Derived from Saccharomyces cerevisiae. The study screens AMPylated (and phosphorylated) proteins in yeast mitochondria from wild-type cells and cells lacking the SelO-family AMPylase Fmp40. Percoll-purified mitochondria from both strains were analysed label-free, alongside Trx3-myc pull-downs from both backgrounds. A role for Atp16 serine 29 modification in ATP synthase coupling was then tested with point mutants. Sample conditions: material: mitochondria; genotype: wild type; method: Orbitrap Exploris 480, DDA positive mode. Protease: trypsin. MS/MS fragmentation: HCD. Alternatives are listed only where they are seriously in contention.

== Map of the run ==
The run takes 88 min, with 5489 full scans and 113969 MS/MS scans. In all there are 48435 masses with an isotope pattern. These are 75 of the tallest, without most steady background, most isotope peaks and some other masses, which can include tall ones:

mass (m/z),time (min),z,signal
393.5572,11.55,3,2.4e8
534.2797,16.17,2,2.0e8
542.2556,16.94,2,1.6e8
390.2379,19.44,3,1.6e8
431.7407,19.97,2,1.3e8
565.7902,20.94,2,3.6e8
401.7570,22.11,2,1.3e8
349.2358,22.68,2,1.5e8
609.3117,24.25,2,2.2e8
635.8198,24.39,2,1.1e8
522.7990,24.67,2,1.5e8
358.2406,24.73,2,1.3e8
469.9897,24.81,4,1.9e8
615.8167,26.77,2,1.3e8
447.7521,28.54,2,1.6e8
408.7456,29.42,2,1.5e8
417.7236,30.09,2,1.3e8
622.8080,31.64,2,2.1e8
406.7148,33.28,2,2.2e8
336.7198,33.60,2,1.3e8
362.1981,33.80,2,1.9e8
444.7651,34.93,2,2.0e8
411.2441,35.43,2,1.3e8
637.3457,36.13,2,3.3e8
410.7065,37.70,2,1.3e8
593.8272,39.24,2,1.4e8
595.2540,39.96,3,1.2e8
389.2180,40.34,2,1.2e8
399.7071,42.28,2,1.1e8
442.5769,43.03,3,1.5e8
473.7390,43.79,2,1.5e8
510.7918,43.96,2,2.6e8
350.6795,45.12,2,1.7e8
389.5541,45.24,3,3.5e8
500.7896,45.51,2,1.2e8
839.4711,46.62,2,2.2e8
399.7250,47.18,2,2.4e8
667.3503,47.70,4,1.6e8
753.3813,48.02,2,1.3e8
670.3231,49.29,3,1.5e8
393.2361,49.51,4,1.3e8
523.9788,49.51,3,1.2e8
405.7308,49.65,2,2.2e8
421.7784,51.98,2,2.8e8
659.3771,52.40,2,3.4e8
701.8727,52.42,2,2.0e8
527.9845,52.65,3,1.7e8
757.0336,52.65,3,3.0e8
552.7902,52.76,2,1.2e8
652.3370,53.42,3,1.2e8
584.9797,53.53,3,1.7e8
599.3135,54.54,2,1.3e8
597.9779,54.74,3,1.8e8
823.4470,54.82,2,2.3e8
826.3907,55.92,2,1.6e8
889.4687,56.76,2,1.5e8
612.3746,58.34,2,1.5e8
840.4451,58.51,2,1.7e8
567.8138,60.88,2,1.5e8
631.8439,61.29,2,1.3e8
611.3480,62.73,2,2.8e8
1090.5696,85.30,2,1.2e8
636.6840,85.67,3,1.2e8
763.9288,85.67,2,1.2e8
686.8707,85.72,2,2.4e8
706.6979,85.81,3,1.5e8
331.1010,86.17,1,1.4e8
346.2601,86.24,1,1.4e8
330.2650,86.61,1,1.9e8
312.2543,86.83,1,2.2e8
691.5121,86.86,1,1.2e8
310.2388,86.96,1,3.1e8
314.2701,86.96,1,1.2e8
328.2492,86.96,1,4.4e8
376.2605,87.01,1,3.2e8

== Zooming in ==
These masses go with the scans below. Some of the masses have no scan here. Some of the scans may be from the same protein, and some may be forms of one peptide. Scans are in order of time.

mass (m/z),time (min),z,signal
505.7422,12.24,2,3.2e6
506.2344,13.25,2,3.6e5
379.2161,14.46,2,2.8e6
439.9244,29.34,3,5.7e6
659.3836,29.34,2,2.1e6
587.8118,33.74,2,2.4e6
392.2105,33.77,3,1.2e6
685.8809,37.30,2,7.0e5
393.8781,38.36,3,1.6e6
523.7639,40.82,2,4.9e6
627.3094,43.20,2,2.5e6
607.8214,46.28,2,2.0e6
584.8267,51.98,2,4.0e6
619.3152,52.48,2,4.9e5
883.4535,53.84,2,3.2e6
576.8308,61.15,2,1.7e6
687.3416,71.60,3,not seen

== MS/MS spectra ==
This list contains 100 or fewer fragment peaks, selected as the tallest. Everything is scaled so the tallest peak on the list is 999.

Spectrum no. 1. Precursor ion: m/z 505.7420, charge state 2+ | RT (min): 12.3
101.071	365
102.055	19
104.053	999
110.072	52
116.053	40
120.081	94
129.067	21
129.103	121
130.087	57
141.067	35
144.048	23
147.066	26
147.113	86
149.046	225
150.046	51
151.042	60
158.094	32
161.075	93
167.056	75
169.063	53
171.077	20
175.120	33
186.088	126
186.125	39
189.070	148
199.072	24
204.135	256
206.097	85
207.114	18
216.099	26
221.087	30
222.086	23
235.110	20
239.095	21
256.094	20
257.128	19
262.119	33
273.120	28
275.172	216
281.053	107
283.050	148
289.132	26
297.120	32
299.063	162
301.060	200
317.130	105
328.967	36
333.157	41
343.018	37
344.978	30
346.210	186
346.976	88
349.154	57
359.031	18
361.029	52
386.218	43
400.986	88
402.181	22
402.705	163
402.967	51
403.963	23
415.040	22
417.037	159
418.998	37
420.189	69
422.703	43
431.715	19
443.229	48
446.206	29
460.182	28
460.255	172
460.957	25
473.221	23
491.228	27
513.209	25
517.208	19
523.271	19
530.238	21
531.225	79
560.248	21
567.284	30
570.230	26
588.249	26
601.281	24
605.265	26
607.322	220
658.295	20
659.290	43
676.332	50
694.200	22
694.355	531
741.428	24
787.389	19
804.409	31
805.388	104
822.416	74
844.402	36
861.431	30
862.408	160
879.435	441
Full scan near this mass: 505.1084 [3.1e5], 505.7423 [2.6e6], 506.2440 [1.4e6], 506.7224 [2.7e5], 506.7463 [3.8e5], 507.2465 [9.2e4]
Peptide call: MGQSFNAAGK (confidence 0.99)
From: Mitochondrial import inner membrane translocase subunit TIM10 (TIM10, P87108)
Ion assignments: {"imm. M": 104.053, "y7": 694.355, "y9": 879.435, "imm. Q": 101.071, "y2": 204.135, "y6": 607.322, "y3": 275.172, "y4": 346.210, "y5": 460.255, "y8-H2O^2": 402.705, "y9-NH3": 862.408, "b2": 189.070, "int(GQ)": 186.088, "y1-H2O": 129.103, "b3": 317.130, "y8-NH3": 805.388, "imm. F": 120.081, "a2": 161.075, "y1": 147.113, "y8": 822.416, "int(GQSF)": 420.189, "int(SFN)": 349.154, "y1-NH3": 130.087, "y5-NH3": 443.229, "int(FNA)": 333.157, "y2-H2O": 186.125, "int(FN)": 262.119, "int(GQ-CO)": 158.094, "y8-H2O": 804.409, "y9-H2O": 861.431, "int(GQS)": 273.120, "a3": 289.132, "int(QS)": 216.099, "int(AG)": 129.067, "int(SF)": 235.110, "int(NAA)": 257.128, "int(SF-CO)": 207.114}

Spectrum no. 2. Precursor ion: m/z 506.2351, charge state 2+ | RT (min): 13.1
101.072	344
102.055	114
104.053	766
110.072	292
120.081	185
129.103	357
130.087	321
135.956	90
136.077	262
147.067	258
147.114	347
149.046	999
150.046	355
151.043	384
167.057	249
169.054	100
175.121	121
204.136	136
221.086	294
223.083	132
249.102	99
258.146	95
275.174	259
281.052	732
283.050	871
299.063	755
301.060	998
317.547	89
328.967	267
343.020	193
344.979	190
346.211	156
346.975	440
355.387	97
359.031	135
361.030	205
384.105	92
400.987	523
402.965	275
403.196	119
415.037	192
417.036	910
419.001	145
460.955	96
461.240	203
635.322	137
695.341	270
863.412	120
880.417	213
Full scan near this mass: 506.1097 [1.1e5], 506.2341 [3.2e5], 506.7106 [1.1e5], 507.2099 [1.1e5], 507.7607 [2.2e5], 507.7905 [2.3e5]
Compared with scan 1, this peptide measures about 0.99 Da heavier. Recurring here: scan 1's y1, y2, y3 and y4. Moved by the same mass: that scan's y5 to 461.240, y7 to 695.341, y9 to 880.417.
Peptide call: MGQSFN(deam)AAGK (confidence 0.99)
From: Mitochondrial import inner membrane translocase subunit TIM10 (TIM10, P87108)
Ion assignments: {"imm. M": 104.053, "y1-H2O": 129.103, "y1": 147.114, "imm. Q": 101.072, "y1-NH3": 130.087, "y7": 695.341, "y3": 275.174, "y9": 880.417, "y5": 461.240, "imm. F": 120.081, "y4": 346.211, "y2": 204.136, "y8-H2O^2": 403.196, "y3-NH3": 258.146}

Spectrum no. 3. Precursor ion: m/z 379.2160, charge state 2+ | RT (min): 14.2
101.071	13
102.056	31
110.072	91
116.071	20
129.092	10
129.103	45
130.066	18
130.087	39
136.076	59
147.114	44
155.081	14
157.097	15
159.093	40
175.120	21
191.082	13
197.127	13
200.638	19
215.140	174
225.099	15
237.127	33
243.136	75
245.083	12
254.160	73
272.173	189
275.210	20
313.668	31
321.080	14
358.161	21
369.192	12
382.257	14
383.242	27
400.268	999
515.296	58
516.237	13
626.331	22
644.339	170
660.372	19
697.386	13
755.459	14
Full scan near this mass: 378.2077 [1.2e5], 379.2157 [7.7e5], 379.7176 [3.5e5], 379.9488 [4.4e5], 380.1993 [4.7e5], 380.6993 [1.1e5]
Peptide call: IEPGSVR (confidence 0.35)
From: Ribosome biogenesis protein SLX9 (SLX9, P53251), if the peptide is right
Ion assignments: {"a2": 215.140, "y6": 644.339, "b2": 243.136, "y5": 515.296, "y6-H2O^2": 313.668, "imm. E": 102.056, "y6-H2O": 626.331, "y1": 175.120}

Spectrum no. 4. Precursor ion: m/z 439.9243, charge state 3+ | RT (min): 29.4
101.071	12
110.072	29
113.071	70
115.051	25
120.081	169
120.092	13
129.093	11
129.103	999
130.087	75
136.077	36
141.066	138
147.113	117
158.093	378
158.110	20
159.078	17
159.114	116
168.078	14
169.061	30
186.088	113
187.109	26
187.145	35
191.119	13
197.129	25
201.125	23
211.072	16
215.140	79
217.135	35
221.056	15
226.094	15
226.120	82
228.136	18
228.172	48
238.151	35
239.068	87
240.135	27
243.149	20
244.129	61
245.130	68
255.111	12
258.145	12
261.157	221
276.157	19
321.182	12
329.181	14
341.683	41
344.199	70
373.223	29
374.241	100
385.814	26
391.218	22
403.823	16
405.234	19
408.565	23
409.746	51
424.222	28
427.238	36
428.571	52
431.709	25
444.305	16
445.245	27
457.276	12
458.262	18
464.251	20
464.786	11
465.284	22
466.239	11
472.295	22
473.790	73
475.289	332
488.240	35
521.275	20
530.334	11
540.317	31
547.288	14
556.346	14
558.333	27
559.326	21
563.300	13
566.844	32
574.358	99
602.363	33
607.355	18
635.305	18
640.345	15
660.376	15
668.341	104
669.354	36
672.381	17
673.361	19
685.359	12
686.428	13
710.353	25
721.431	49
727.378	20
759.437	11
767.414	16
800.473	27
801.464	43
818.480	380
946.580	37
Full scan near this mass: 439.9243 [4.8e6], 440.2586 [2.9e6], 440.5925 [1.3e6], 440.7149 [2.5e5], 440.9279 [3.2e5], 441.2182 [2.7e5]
Peptide call: NASVKPFVTLNK (confidence 0.99)
From: Small ribosomal subunit protein mS29 (RSM23, Q01163)
Ion assignments: {"y1-H2O": 129.103, "y7": 818.480, "a2": 158.093, "y4": 475.289, "y2": 261.157, "imm. F": 120.081, "int(AS-H2O)": 141.066, "y1": 147.113, "int(SV-CO)": 159.114, "b2": 186.088, "y3": 374.241, "y5": 574.358, "int(TL)": 215.140, "y1-NH3": 130.087, "y8^2": 473.790, "int(PFV)": 344.199, "int(PF)": 245.130, "y2-NH3": 244.129, "y7^2": 409.746, "y6": 721.431, "int(VK)": 228.172, "y7-NH3": 801.464, "y8": 946.580, "int(PF-CO)": 217.135, "y4^2": 238.151, "int(TL-CO)": 187.145, "y11^2": 602.363, "y10^2": 566.844, "b2-NH3": 169.061, "int(KPF)": 373.223, "y10-NH3^2": 558.333, "int(PFVT)": 445.245, "int(ASV-H2O)": 240.135, "y7-H2O": 800.473, "int(SV)": 187.109, "int(TL-H2O)": 197.129, "int(VT)": 201.125, "int(VKPF)": 472.295, "y8-NH3^2": 465.284, "b7-NH3": 727.378, "b9-NH3^2": 464.251, "int(LN)": 228.136, "y4-NH3": 458.262, "int(AS)": 159.078, "y5-H2O": 556.346, "b2-H2O": 168.078, "int(TLN)": 329.181, "y4-H2O": 457.276, "int(ASV)": 258.145, "b3-H2O": 255.111, "y8-H2O^2": 464.786}

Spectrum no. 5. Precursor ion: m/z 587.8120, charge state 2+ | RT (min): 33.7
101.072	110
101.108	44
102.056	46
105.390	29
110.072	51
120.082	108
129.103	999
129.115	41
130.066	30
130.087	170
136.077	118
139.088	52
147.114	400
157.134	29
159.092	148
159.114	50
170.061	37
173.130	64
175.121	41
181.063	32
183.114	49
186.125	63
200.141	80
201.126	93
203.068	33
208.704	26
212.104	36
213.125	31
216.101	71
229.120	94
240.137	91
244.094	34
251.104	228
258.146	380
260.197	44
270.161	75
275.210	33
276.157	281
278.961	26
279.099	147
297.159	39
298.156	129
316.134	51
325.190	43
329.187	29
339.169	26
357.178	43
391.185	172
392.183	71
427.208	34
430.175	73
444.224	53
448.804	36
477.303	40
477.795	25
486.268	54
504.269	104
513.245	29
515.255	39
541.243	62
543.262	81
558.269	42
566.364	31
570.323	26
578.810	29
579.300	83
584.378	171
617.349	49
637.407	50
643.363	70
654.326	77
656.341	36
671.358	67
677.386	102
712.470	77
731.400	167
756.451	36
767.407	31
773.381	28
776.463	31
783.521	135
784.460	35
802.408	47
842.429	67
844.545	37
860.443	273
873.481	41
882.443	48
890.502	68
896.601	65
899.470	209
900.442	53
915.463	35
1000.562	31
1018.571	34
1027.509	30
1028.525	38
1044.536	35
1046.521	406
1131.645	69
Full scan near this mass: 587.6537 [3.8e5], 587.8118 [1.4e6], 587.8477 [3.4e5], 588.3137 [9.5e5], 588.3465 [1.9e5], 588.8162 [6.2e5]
Peptide call: KWENLIDEK (confidence 0.99)
From: Small ribosomal subunit protein mS29 (RSM23, Q01163)
Ion assignments: {"y1-H2O": 129.103, "y8": 1046.521, "y1": 147.114, "y2-H2O": 258.146, "y2": 276.157, "y7": 860.443, "b7": 899.470, "y3": 391.185, "y1-NH3": 130.087, "y6": 731.400, "imm. W": 159.092, "b2-NH3": 298.156, "y4": 504.269, "int(ID)": 229.120, "int(ID-CO)": 201.126, "parent-NH3^2": 579.300, "int(WENL)": 543.262, "b5-NH3": 654.326, "int(WEN)": 430.175, "int(EN-CO)": 216.101, "a5": 643.363, "y7-H2O": 842.429, "b5": 671.358, "b4-NH3": 541.243, "y4-H2O": 486.268, "b3": 444.224, "int(WE)": 316.134, "y5": 617.349, "b7-NH3": 882.443, "imm. E": 102.056, "a1": 101.108, "int(ENL)": 357.178, "b4": 558.269, "y8-NH3^2": 515.255, "b8": 1028.525, "int(EN)": 244.094, "b3-NH3": 427.208, "b6-NH3": 767.407, "parent-H2O^2": 578.810, "int(ENL-H2O)": 339.169}

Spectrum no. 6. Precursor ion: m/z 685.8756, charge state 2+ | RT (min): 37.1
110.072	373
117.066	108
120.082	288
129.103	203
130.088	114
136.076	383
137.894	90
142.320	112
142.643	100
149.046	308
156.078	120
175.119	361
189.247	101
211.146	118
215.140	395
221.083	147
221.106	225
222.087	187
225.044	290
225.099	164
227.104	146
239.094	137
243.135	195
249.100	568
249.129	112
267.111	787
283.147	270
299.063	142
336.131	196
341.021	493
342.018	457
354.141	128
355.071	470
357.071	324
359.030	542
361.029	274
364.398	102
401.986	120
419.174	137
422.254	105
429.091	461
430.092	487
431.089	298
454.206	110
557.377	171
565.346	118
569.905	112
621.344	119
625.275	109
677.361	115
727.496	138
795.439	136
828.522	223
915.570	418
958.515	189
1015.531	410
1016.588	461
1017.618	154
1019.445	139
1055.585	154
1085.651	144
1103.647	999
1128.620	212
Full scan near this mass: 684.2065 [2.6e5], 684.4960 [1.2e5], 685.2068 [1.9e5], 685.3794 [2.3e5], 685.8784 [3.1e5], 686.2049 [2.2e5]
Peptide call: ELLGYTEVYKR (confidence 0.95)
From: Uncharacterized protein YDL183C (YDL183C, P48569)
Ion assignments: {"y8": 1015.531, "a2": 215.140, "imm. Y": 136.076, "y1": 175.119, "y9": 1128.620, "b2": 243.135, "y7": 958.515, "y6": 795.439, "y10^2": 621.344, "y4": 565.346, "b6": 677.361}
Probable co-eluting peptide: EHSTSTGIGLVLR (2+), giving b2 267.111, b3 354.141, y5 557.377, y9 915.570, y11 1103.647

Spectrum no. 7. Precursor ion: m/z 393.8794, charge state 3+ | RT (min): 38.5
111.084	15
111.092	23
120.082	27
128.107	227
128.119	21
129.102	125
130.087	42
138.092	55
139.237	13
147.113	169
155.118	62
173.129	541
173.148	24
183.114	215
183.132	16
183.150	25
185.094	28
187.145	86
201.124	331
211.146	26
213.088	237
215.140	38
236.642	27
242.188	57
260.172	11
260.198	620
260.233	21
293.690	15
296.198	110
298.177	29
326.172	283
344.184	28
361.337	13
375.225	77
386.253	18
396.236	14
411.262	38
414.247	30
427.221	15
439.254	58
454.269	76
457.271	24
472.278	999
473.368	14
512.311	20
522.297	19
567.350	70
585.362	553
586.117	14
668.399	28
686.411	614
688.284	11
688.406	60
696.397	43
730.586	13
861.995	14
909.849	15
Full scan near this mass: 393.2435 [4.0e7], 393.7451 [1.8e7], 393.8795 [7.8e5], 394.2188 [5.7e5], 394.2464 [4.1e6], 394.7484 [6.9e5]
Peptide call: none found

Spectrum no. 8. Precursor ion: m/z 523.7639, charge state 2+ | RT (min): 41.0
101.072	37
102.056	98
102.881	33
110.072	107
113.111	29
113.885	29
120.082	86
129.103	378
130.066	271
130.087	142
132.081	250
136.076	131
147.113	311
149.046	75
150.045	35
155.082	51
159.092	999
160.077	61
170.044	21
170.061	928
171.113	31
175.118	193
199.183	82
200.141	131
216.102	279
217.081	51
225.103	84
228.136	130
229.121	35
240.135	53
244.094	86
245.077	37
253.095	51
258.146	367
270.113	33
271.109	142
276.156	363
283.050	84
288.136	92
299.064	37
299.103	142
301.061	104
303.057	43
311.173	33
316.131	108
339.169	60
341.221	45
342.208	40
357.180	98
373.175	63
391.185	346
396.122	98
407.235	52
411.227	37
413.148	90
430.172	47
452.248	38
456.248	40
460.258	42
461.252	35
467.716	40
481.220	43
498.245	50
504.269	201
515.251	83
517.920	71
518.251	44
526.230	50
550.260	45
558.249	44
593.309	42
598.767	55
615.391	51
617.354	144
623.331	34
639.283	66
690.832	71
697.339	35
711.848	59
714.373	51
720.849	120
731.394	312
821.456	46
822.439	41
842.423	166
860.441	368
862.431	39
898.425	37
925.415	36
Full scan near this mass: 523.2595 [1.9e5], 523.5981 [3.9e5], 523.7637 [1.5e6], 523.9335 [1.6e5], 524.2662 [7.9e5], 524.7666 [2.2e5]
Against scan 5, this peptide measures about 128.10 Da lighter. The peaks in common include that scan's y1, y2, y3, y4, y5, y6 and y7. Shifted by that mass: scan 5's b3 to 316.131 (b2 here), b4 to 430.172 (b3 here).
Peptide call: WENLIDEK (confidence 0.99)
From: Small ribosomal subunit protein mS29 (RSM23, Q01163)
Ion assignments: {"imm. W": 159.092, "y1-H2O": 129.103, "y7": 860.441, "y2-H2O": 258.146, "y2": 276.156, "y3": 391.185, "y6": 731.394, "y1": 147.113, "y4": 504.269, "y7-H2O": 842.423, "y5": 617.354, "y1-NH3": 130.087, "int(NL-CO)": 200.141, "int(NL)": 228.136, "b2": 316.131, "int(ENL)": 357.180, "imm. E": 102.056, "a2": 288.136, "b3-NH3": 413.148, "int(EN)": 244.094, "parent-NH3^2": 515.251, "y3-H2O": 373.175, "int(ENL-H2O)": 339.169, "int(DE-CO)": 217.081, "y6-NH3": 714.373, "b4-NH3": 526.230, "b3": 430.172, "int(NLI)": 341.221, "int(NLID)": 456.248, "int(DE)": 245.077, "int(ID)": 229.121}

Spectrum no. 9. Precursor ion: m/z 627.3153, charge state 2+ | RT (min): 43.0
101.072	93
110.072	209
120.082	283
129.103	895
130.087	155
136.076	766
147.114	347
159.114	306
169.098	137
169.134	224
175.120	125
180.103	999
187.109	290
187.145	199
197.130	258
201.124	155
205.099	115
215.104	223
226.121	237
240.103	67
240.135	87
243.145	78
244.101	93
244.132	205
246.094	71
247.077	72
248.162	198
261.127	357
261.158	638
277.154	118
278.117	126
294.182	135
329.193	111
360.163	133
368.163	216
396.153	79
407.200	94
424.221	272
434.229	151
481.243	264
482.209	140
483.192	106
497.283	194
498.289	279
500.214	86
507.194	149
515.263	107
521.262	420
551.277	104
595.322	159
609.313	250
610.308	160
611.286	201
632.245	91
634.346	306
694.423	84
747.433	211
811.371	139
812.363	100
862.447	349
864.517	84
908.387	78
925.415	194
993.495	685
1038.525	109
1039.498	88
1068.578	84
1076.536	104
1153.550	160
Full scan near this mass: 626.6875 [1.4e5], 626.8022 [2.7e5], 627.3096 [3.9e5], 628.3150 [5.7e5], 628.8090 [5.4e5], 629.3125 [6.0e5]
Peptide call: LM(ox)MDIISGETK (confidence 0.99)
From: Small ribosomal subunit protein mS29 (RSM23, Q01163)
Ion assignments: {"y1-H2O": 129.103, "y9": 993.495, "y5": 521.262, "b2": 261.127, "y8": 862.447, "y1": 147.114, "y6": 634.346, "b2-CH4SO": 197.130, "y7": 747.433, "y2": 248.162, "y1-NH3": 130.087, "y4": 434.229, "b4": 507.194, "int(MDI)": 360.163, "y10-CH4SO": 1076.536}

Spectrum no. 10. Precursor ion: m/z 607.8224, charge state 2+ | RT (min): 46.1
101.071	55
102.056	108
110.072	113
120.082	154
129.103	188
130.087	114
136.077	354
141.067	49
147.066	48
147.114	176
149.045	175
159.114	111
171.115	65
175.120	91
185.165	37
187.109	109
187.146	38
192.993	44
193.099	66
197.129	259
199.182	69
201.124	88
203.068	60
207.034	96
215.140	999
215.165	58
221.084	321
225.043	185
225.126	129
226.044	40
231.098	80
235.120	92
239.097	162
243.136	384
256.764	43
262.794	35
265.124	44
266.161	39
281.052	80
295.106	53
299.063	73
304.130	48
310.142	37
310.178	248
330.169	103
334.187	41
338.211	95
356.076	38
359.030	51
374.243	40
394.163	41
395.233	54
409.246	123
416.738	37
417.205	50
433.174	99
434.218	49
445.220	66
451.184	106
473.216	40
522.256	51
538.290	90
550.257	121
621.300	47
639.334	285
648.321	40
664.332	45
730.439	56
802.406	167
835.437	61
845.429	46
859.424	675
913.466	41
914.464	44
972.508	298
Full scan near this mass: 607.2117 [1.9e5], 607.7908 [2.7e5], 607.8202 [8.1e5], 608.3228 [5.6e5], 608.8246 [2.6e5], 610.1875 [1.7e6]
Compared with scan 6, the neutral mass is about 156.11 Da lighter. The peaks in common include that scan's b2. Shifted by that mass: scan 6's y4 to 409.246 (y3 here), y6 to 639.334 (y5 here), y7 to 802.406 (y6 here), y8 to 859.424 (y7 here), y9 to 972.508 (y8 here).
Peptide call: ELLGYTEVYK (confidence 0.99)
From: Uncharacterized protein YDL183C (YDL183C, P48569)
Ion assignments: {"a2": 215.140, "y7": 859.424, "b2": 243.136, "imm. Y": 136.077, "y8": 972.508, "y5": 639.334, "y2": 310.178, "y1-H2O": 129.103, "y1": 147.114, "y6": 802.406, "b2-H2O": 225.126, "y3": 409.246, "y1-NH3": 130.087, "a1": 102.056, "int(GYTE)": 451.184, "int(TEV)": 330.169, "b3-H2O": 338.211, "y4": 538.290, "int(TE)": 231.098, "int(LG)": 171.115, "b4-H2O": 395.233, "int(YTE)": 394.163}

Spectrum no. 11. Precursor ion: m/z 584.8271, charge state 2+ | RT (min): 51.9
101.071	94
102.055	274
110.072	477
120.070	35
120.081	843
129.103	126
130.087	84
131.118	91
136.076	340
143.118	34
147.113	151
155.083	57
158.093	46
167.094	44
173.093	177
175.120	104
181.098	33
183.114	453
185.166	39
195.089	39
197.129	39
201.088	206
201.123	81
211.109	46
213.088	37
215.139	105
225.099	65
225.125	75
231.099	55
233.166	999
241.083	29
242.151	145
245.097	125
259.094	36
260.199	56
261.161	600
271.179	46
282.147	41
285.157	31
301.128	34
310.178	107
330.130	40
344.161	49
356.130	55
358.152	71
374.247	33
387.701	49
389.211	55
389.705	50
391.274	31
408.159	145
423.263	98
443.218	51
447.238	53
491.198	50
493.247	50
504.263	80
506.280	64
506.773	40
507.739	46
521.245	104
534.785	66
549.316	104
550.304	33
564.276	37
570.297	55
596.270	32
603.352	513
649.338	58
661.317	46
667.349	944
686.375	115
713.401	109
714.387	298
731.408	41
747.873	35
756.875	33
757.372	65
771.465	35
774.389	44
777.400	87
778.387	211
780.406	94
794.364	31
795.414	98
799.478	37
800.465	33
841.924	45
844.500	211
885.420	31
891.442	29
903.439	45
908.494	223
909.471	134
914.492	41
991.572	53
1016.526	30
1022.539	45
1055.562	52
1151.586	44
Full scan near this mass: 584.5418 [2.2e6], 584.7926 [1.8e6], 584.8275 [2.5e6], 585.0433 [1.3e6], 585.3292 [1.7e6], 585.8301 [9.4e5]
Peptide call: LFIQPM(ox)YLK (confidence 0.99)
From: Small ribosomal subunit protein mS29 (RSM23, Q01163)
Ion assignments: {"a2": 233.166, "y5": 667.349, "imm. F": 120.081, "b2": 261.161, "y5-CH4SO": 603.352, "imm. Y": 136.076, "y7": 908.494, "y6-NH3": 778.387, "y7-CH4SO": 844.500, "y1": 147.113, "int(IQ)": 242.151, "int(PM(ox)Y)": 408.159, "b7": 909.471, "y1-H2O": 129.103, "int(PM(ox))": 245.097, "int(PM(ox)YL)": 521.245, "y3": 423.263, "y6": 795.414, "imm. Q": 101.071, "y1-NH3": 130.087, "y2": 260.199, "y4": 570.297, "y8-CH4SO": 991.572, "y8": 1055.562, "b8": 1022.539, "y6-CH4SO": 731.408, "b3": 374.247, "b7-H2O": 891.442}

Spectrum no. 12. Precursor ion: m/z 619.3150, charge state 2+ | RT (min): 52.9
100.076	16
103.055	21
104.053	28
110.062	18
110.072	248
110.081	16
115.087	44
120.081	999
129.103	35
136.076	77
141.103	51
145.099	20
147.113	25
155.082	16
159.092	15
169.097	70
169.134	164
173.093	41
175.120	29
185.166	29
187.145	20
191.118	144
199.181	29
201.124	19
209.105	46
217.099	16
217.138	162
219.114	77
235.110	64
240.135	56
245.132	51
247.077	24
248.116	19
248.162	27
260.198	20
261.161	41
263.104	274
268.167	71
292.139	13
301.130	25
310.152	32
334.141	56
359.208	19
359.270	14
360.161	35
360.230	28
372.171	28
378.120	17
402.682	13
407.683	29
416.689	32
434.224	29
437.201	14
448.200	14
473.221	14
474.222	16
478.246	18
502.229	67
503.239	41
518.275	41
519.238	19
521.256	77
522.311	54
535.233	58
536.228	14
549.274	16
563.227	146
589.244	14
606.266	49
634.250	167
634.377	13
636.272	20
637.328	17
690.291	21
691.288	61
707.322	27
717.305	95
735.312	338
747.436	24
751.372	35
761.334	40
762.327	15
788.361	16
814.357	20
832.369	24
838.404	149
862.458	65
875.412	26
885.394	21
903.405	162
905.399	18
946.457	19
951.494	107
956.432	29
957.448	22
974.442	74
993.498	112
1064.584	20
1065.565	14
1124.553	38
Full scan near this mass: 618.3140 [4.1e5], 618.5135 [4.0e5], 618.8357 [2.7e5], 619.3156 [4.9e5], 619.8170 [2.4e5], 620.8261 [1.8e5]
Against scan 9, the neutral mass is about 16.00 Da lighter. The peaks in common include that scan's y1, y2, y4, y5, y7, y8 and y9. Shifted by that mass: that scan's b2 to 245.132.
Peptide call: LMMDIISGETK (confidence 0.90)
From: Small ribosomal subunit protein mS29 (RSM23, Q01163)
Ion assignments: {"a2": 217.138, "y9": 993.498, "y5": 521.256, "y8": 862.458, "b2": 245.132, "y5-H2O": 503.239, "y10": 1124.553, "y1-H2O": 129.103, "y4": 434.224, "imm. M": 104.053, "y2": 248.162, "y1": 147.113, "y7": 747.436}
Probable co-eluting peptide: ATILSNDFSIR (2+), giving b2 173.093, y1 175.120, y6 751.372, y7 838.404, y8 951.494, y9 1064.584

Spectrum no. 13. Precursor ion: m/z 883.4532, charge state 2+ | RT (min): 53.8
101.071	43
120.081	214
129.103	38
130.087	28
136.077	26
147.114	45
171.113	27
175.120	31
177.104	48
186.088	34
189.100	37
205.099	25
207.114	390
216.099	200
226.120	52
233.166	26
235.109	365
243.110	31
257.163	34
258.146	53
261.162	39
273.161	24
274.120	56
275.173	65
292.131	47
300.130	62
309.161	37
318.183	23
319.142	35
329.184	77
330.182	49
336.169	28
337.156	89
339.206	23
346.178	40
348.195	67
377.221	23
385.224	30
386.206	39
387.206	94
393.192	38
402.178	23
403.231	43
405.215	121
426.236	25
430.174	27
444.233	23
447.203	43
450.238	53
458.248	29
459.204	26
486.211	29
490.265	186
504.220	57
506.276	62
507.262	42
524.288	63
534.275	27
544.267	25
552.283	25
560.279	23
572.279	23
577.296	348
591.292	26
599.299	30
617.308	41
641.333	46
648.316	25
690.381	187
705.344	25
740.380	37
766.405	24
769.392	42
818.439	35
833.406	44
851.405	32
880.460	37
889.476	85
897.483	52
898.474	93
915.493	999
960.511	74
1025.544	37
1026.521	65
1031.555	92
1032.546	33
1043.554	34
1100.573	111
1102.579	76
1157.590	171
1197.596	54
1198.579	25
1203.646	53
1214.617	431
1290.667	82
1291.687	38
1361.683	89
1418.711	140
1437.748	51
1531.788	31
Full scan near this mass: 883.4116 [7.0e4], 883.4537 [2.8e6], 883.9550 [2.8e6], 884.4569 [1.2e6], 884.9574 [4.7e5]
Peptide call: SFLGFGGGQPQLSSQQK (confidence 0.99)
From: Mitochondrial import inner membrane translocase subunit TIM10 (TIM10, P87108)
Ion assignments: {"y8": 915.493, "y12": 1214.617, "a2": 207.114, "b2": 235.109, "y5": 577.296, "imm. F": 120.081, "int(SQ)": 216.099, "y6": 690.381, "y4": 490.265, "y11": 1157.590, "y14": 1418.711, "b4": 405.215, "y10": 1100.573, "b4-H2O": 387.206, "y8-NH3": 898.474, "y13": 1361.683, "int(QLS)": 329.184, "b3": 348.195, "y2": 275.173, "y9-NH3": 1026.521, "a5": 524.288, "int(GGGQ)": 300.130, "y12-NH3": 1197.596, "y2-NH3": 258.146, "y8-H2O": 897.483, "int(QP)": 226.120, "b3-H2O": 330.182, "int(GF-CO)": 177.104, "y1": 147.114, "b9-H2O": 833.406, "y3": 403.231, "imm. Q": 101.071, "int(FL)": 261.162, "y3-NH3": 386.206, "y1-H2O": 129.103, "y9-H2O": 1025.544, "int(GFGG)": 319.142, "y7": 818.439, "y2-H2O": 257.163, "y9": 1043.554, "int(GQ)": 186.088, "b9": 851.405, "int(GGQ)": 243.110, "y15": 1531.788, "y12-NH3^2": 599.299, "y3-H2O": 385.224, "y8^2": 458.248, "y1-NH3": 130.087, "int(LG)": 171.113, "b5-H2O": 534.275, "int(FL-CO)": 233.166, "b6-H2O": 591.292, "int(GF)": 205.099, "b5": 552.283, "b8-H2O": 705.344, "int(PQLS)": 426.236, "b7-H2O": 648.316, "y15^2": 766.405, "a4": 377.221, "int(FLG)": 318.183, "int(PQL)": 339.206}

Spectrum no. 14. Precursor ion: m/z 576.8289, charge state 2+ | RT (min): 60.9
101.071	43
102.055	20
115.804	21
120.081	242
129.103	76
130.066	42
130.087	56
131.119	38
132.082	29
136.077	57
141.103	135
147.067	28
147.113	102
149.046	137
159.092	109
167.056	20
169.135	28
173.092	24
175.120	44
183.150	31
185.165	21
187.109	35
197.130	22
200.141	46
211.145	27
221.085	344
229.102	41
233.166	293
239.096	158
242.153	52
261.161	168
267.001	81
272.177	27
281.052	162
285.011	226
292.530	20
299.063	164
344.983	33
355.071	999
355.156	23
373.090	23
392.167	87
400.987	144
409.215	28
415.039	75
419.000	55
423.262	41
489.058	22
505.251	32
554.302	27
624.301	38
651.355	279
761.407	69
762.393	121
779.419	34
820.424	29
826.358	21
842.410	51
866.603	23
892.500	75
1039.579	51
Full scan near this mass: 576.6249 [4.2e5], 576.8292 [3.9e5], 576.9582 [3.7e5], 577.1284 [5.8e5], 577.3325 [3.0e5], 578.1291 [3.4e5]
Compared with scan 11, the neutral mass is about 16.00 Da lighter. The peaks in common include scan 11's b2, y1 and y3. Shifted by that mass: that scan's y4 to 554.302, y5 to 651.355, y6 to 779.419, y7 to 892.500.
Peptide call: LFIQPMYLK (confidence 0.99)
From: Small ribosomal subunit protein mS29 (RSM23, Q01163)
Ion assignments: {"a2": 233.166, "y5": 651.355, "imm. F": 120.081, "b2": 261.161, "y6-NH3": 762.393, "y1": 147.113, "int(PMY)": 392.167, "y1-H2O": 129.103, "y7": 892.500, "imm. Y": 136.077, "y1-NH3": 130.087, "imm. Q": 101.071, "y3": 423.262, "y6": 779.419, "int(PMYL)": 505.251, "y4": 554.302}

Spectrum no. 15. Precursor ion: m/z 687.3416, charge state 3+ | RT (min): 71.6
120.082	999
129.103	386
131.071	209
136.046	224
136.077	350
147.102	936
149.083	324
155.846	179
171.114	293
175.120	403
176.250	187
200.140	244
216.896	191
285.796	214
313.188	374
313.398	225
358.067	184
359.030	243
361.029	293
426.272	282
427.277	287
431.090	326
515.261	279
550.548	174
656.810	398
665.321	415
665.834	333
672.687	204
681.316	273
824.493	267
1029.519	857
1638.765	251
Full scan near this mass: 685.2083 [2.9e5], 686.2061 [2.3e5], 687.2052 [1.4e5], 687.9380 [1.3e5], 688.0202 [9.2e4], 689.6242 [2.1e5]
Peptide call: no confident match

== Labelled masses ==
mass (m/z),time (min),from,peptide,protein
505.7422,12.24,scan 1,MGQSFNAAGK,TIM10
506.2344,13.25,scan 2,MGQSFN(deam)AAGK,TIM10
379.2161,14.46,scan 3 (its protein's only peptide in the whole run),IEPGSVR (only a guess),"SLX9, if the peptide is right (rests on one peptide)"
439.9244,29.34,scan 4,NASVKPFVTLNK,RSM23
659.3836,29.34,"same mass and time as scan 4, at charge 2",NASVKPFVTLNK,RSM23
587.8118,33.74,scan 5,KWENLIDEK,RSM23
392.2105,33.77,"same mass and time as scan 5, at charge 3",KWENLIDEK,RSM23
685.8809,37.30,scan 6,ELLGYTEVYKR,YDL183C
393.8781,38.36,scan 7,no label,-
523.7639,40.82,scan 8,WENLIDEK,RSM23
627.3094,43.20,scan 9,LM(ox)MDIISGETK,RSM23
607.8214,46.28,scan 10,ELLGYTEVYK,YDL183C
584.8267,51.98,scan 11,LFIQPM(ox)YLK,RSM23
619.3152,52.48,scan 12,LMMDIISGETK,RSM23
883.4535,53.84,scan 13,SFLGFGGGQPQLSSQQK,TIM10
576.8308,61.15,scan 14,LFIQPMYLK,RSM23
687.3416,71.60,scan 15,no label,-

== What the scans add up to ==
- Scans 1, 2 and 13: 2 peptides of Mitochondrial import inner membrane translocase subunit TIM10 (TIM10, P87108). These scans cover residues 2-18 and 83-92 of its 93 residues.
- Scans 4, 5, 8, 9, 11, 12 and 14: 5 peptides of Small ribosomal subunit protein mS29 (RSM23, Q01163). These scans cover residues 198-206, 239-250, 323-333 and 421-429 of its 450 residues.
- Scans 6 and 10: 2 peptides of Uncharacterized protein YDL183C (YDL183C, P48569). These scans cover residues 252-262 of its 320 residues.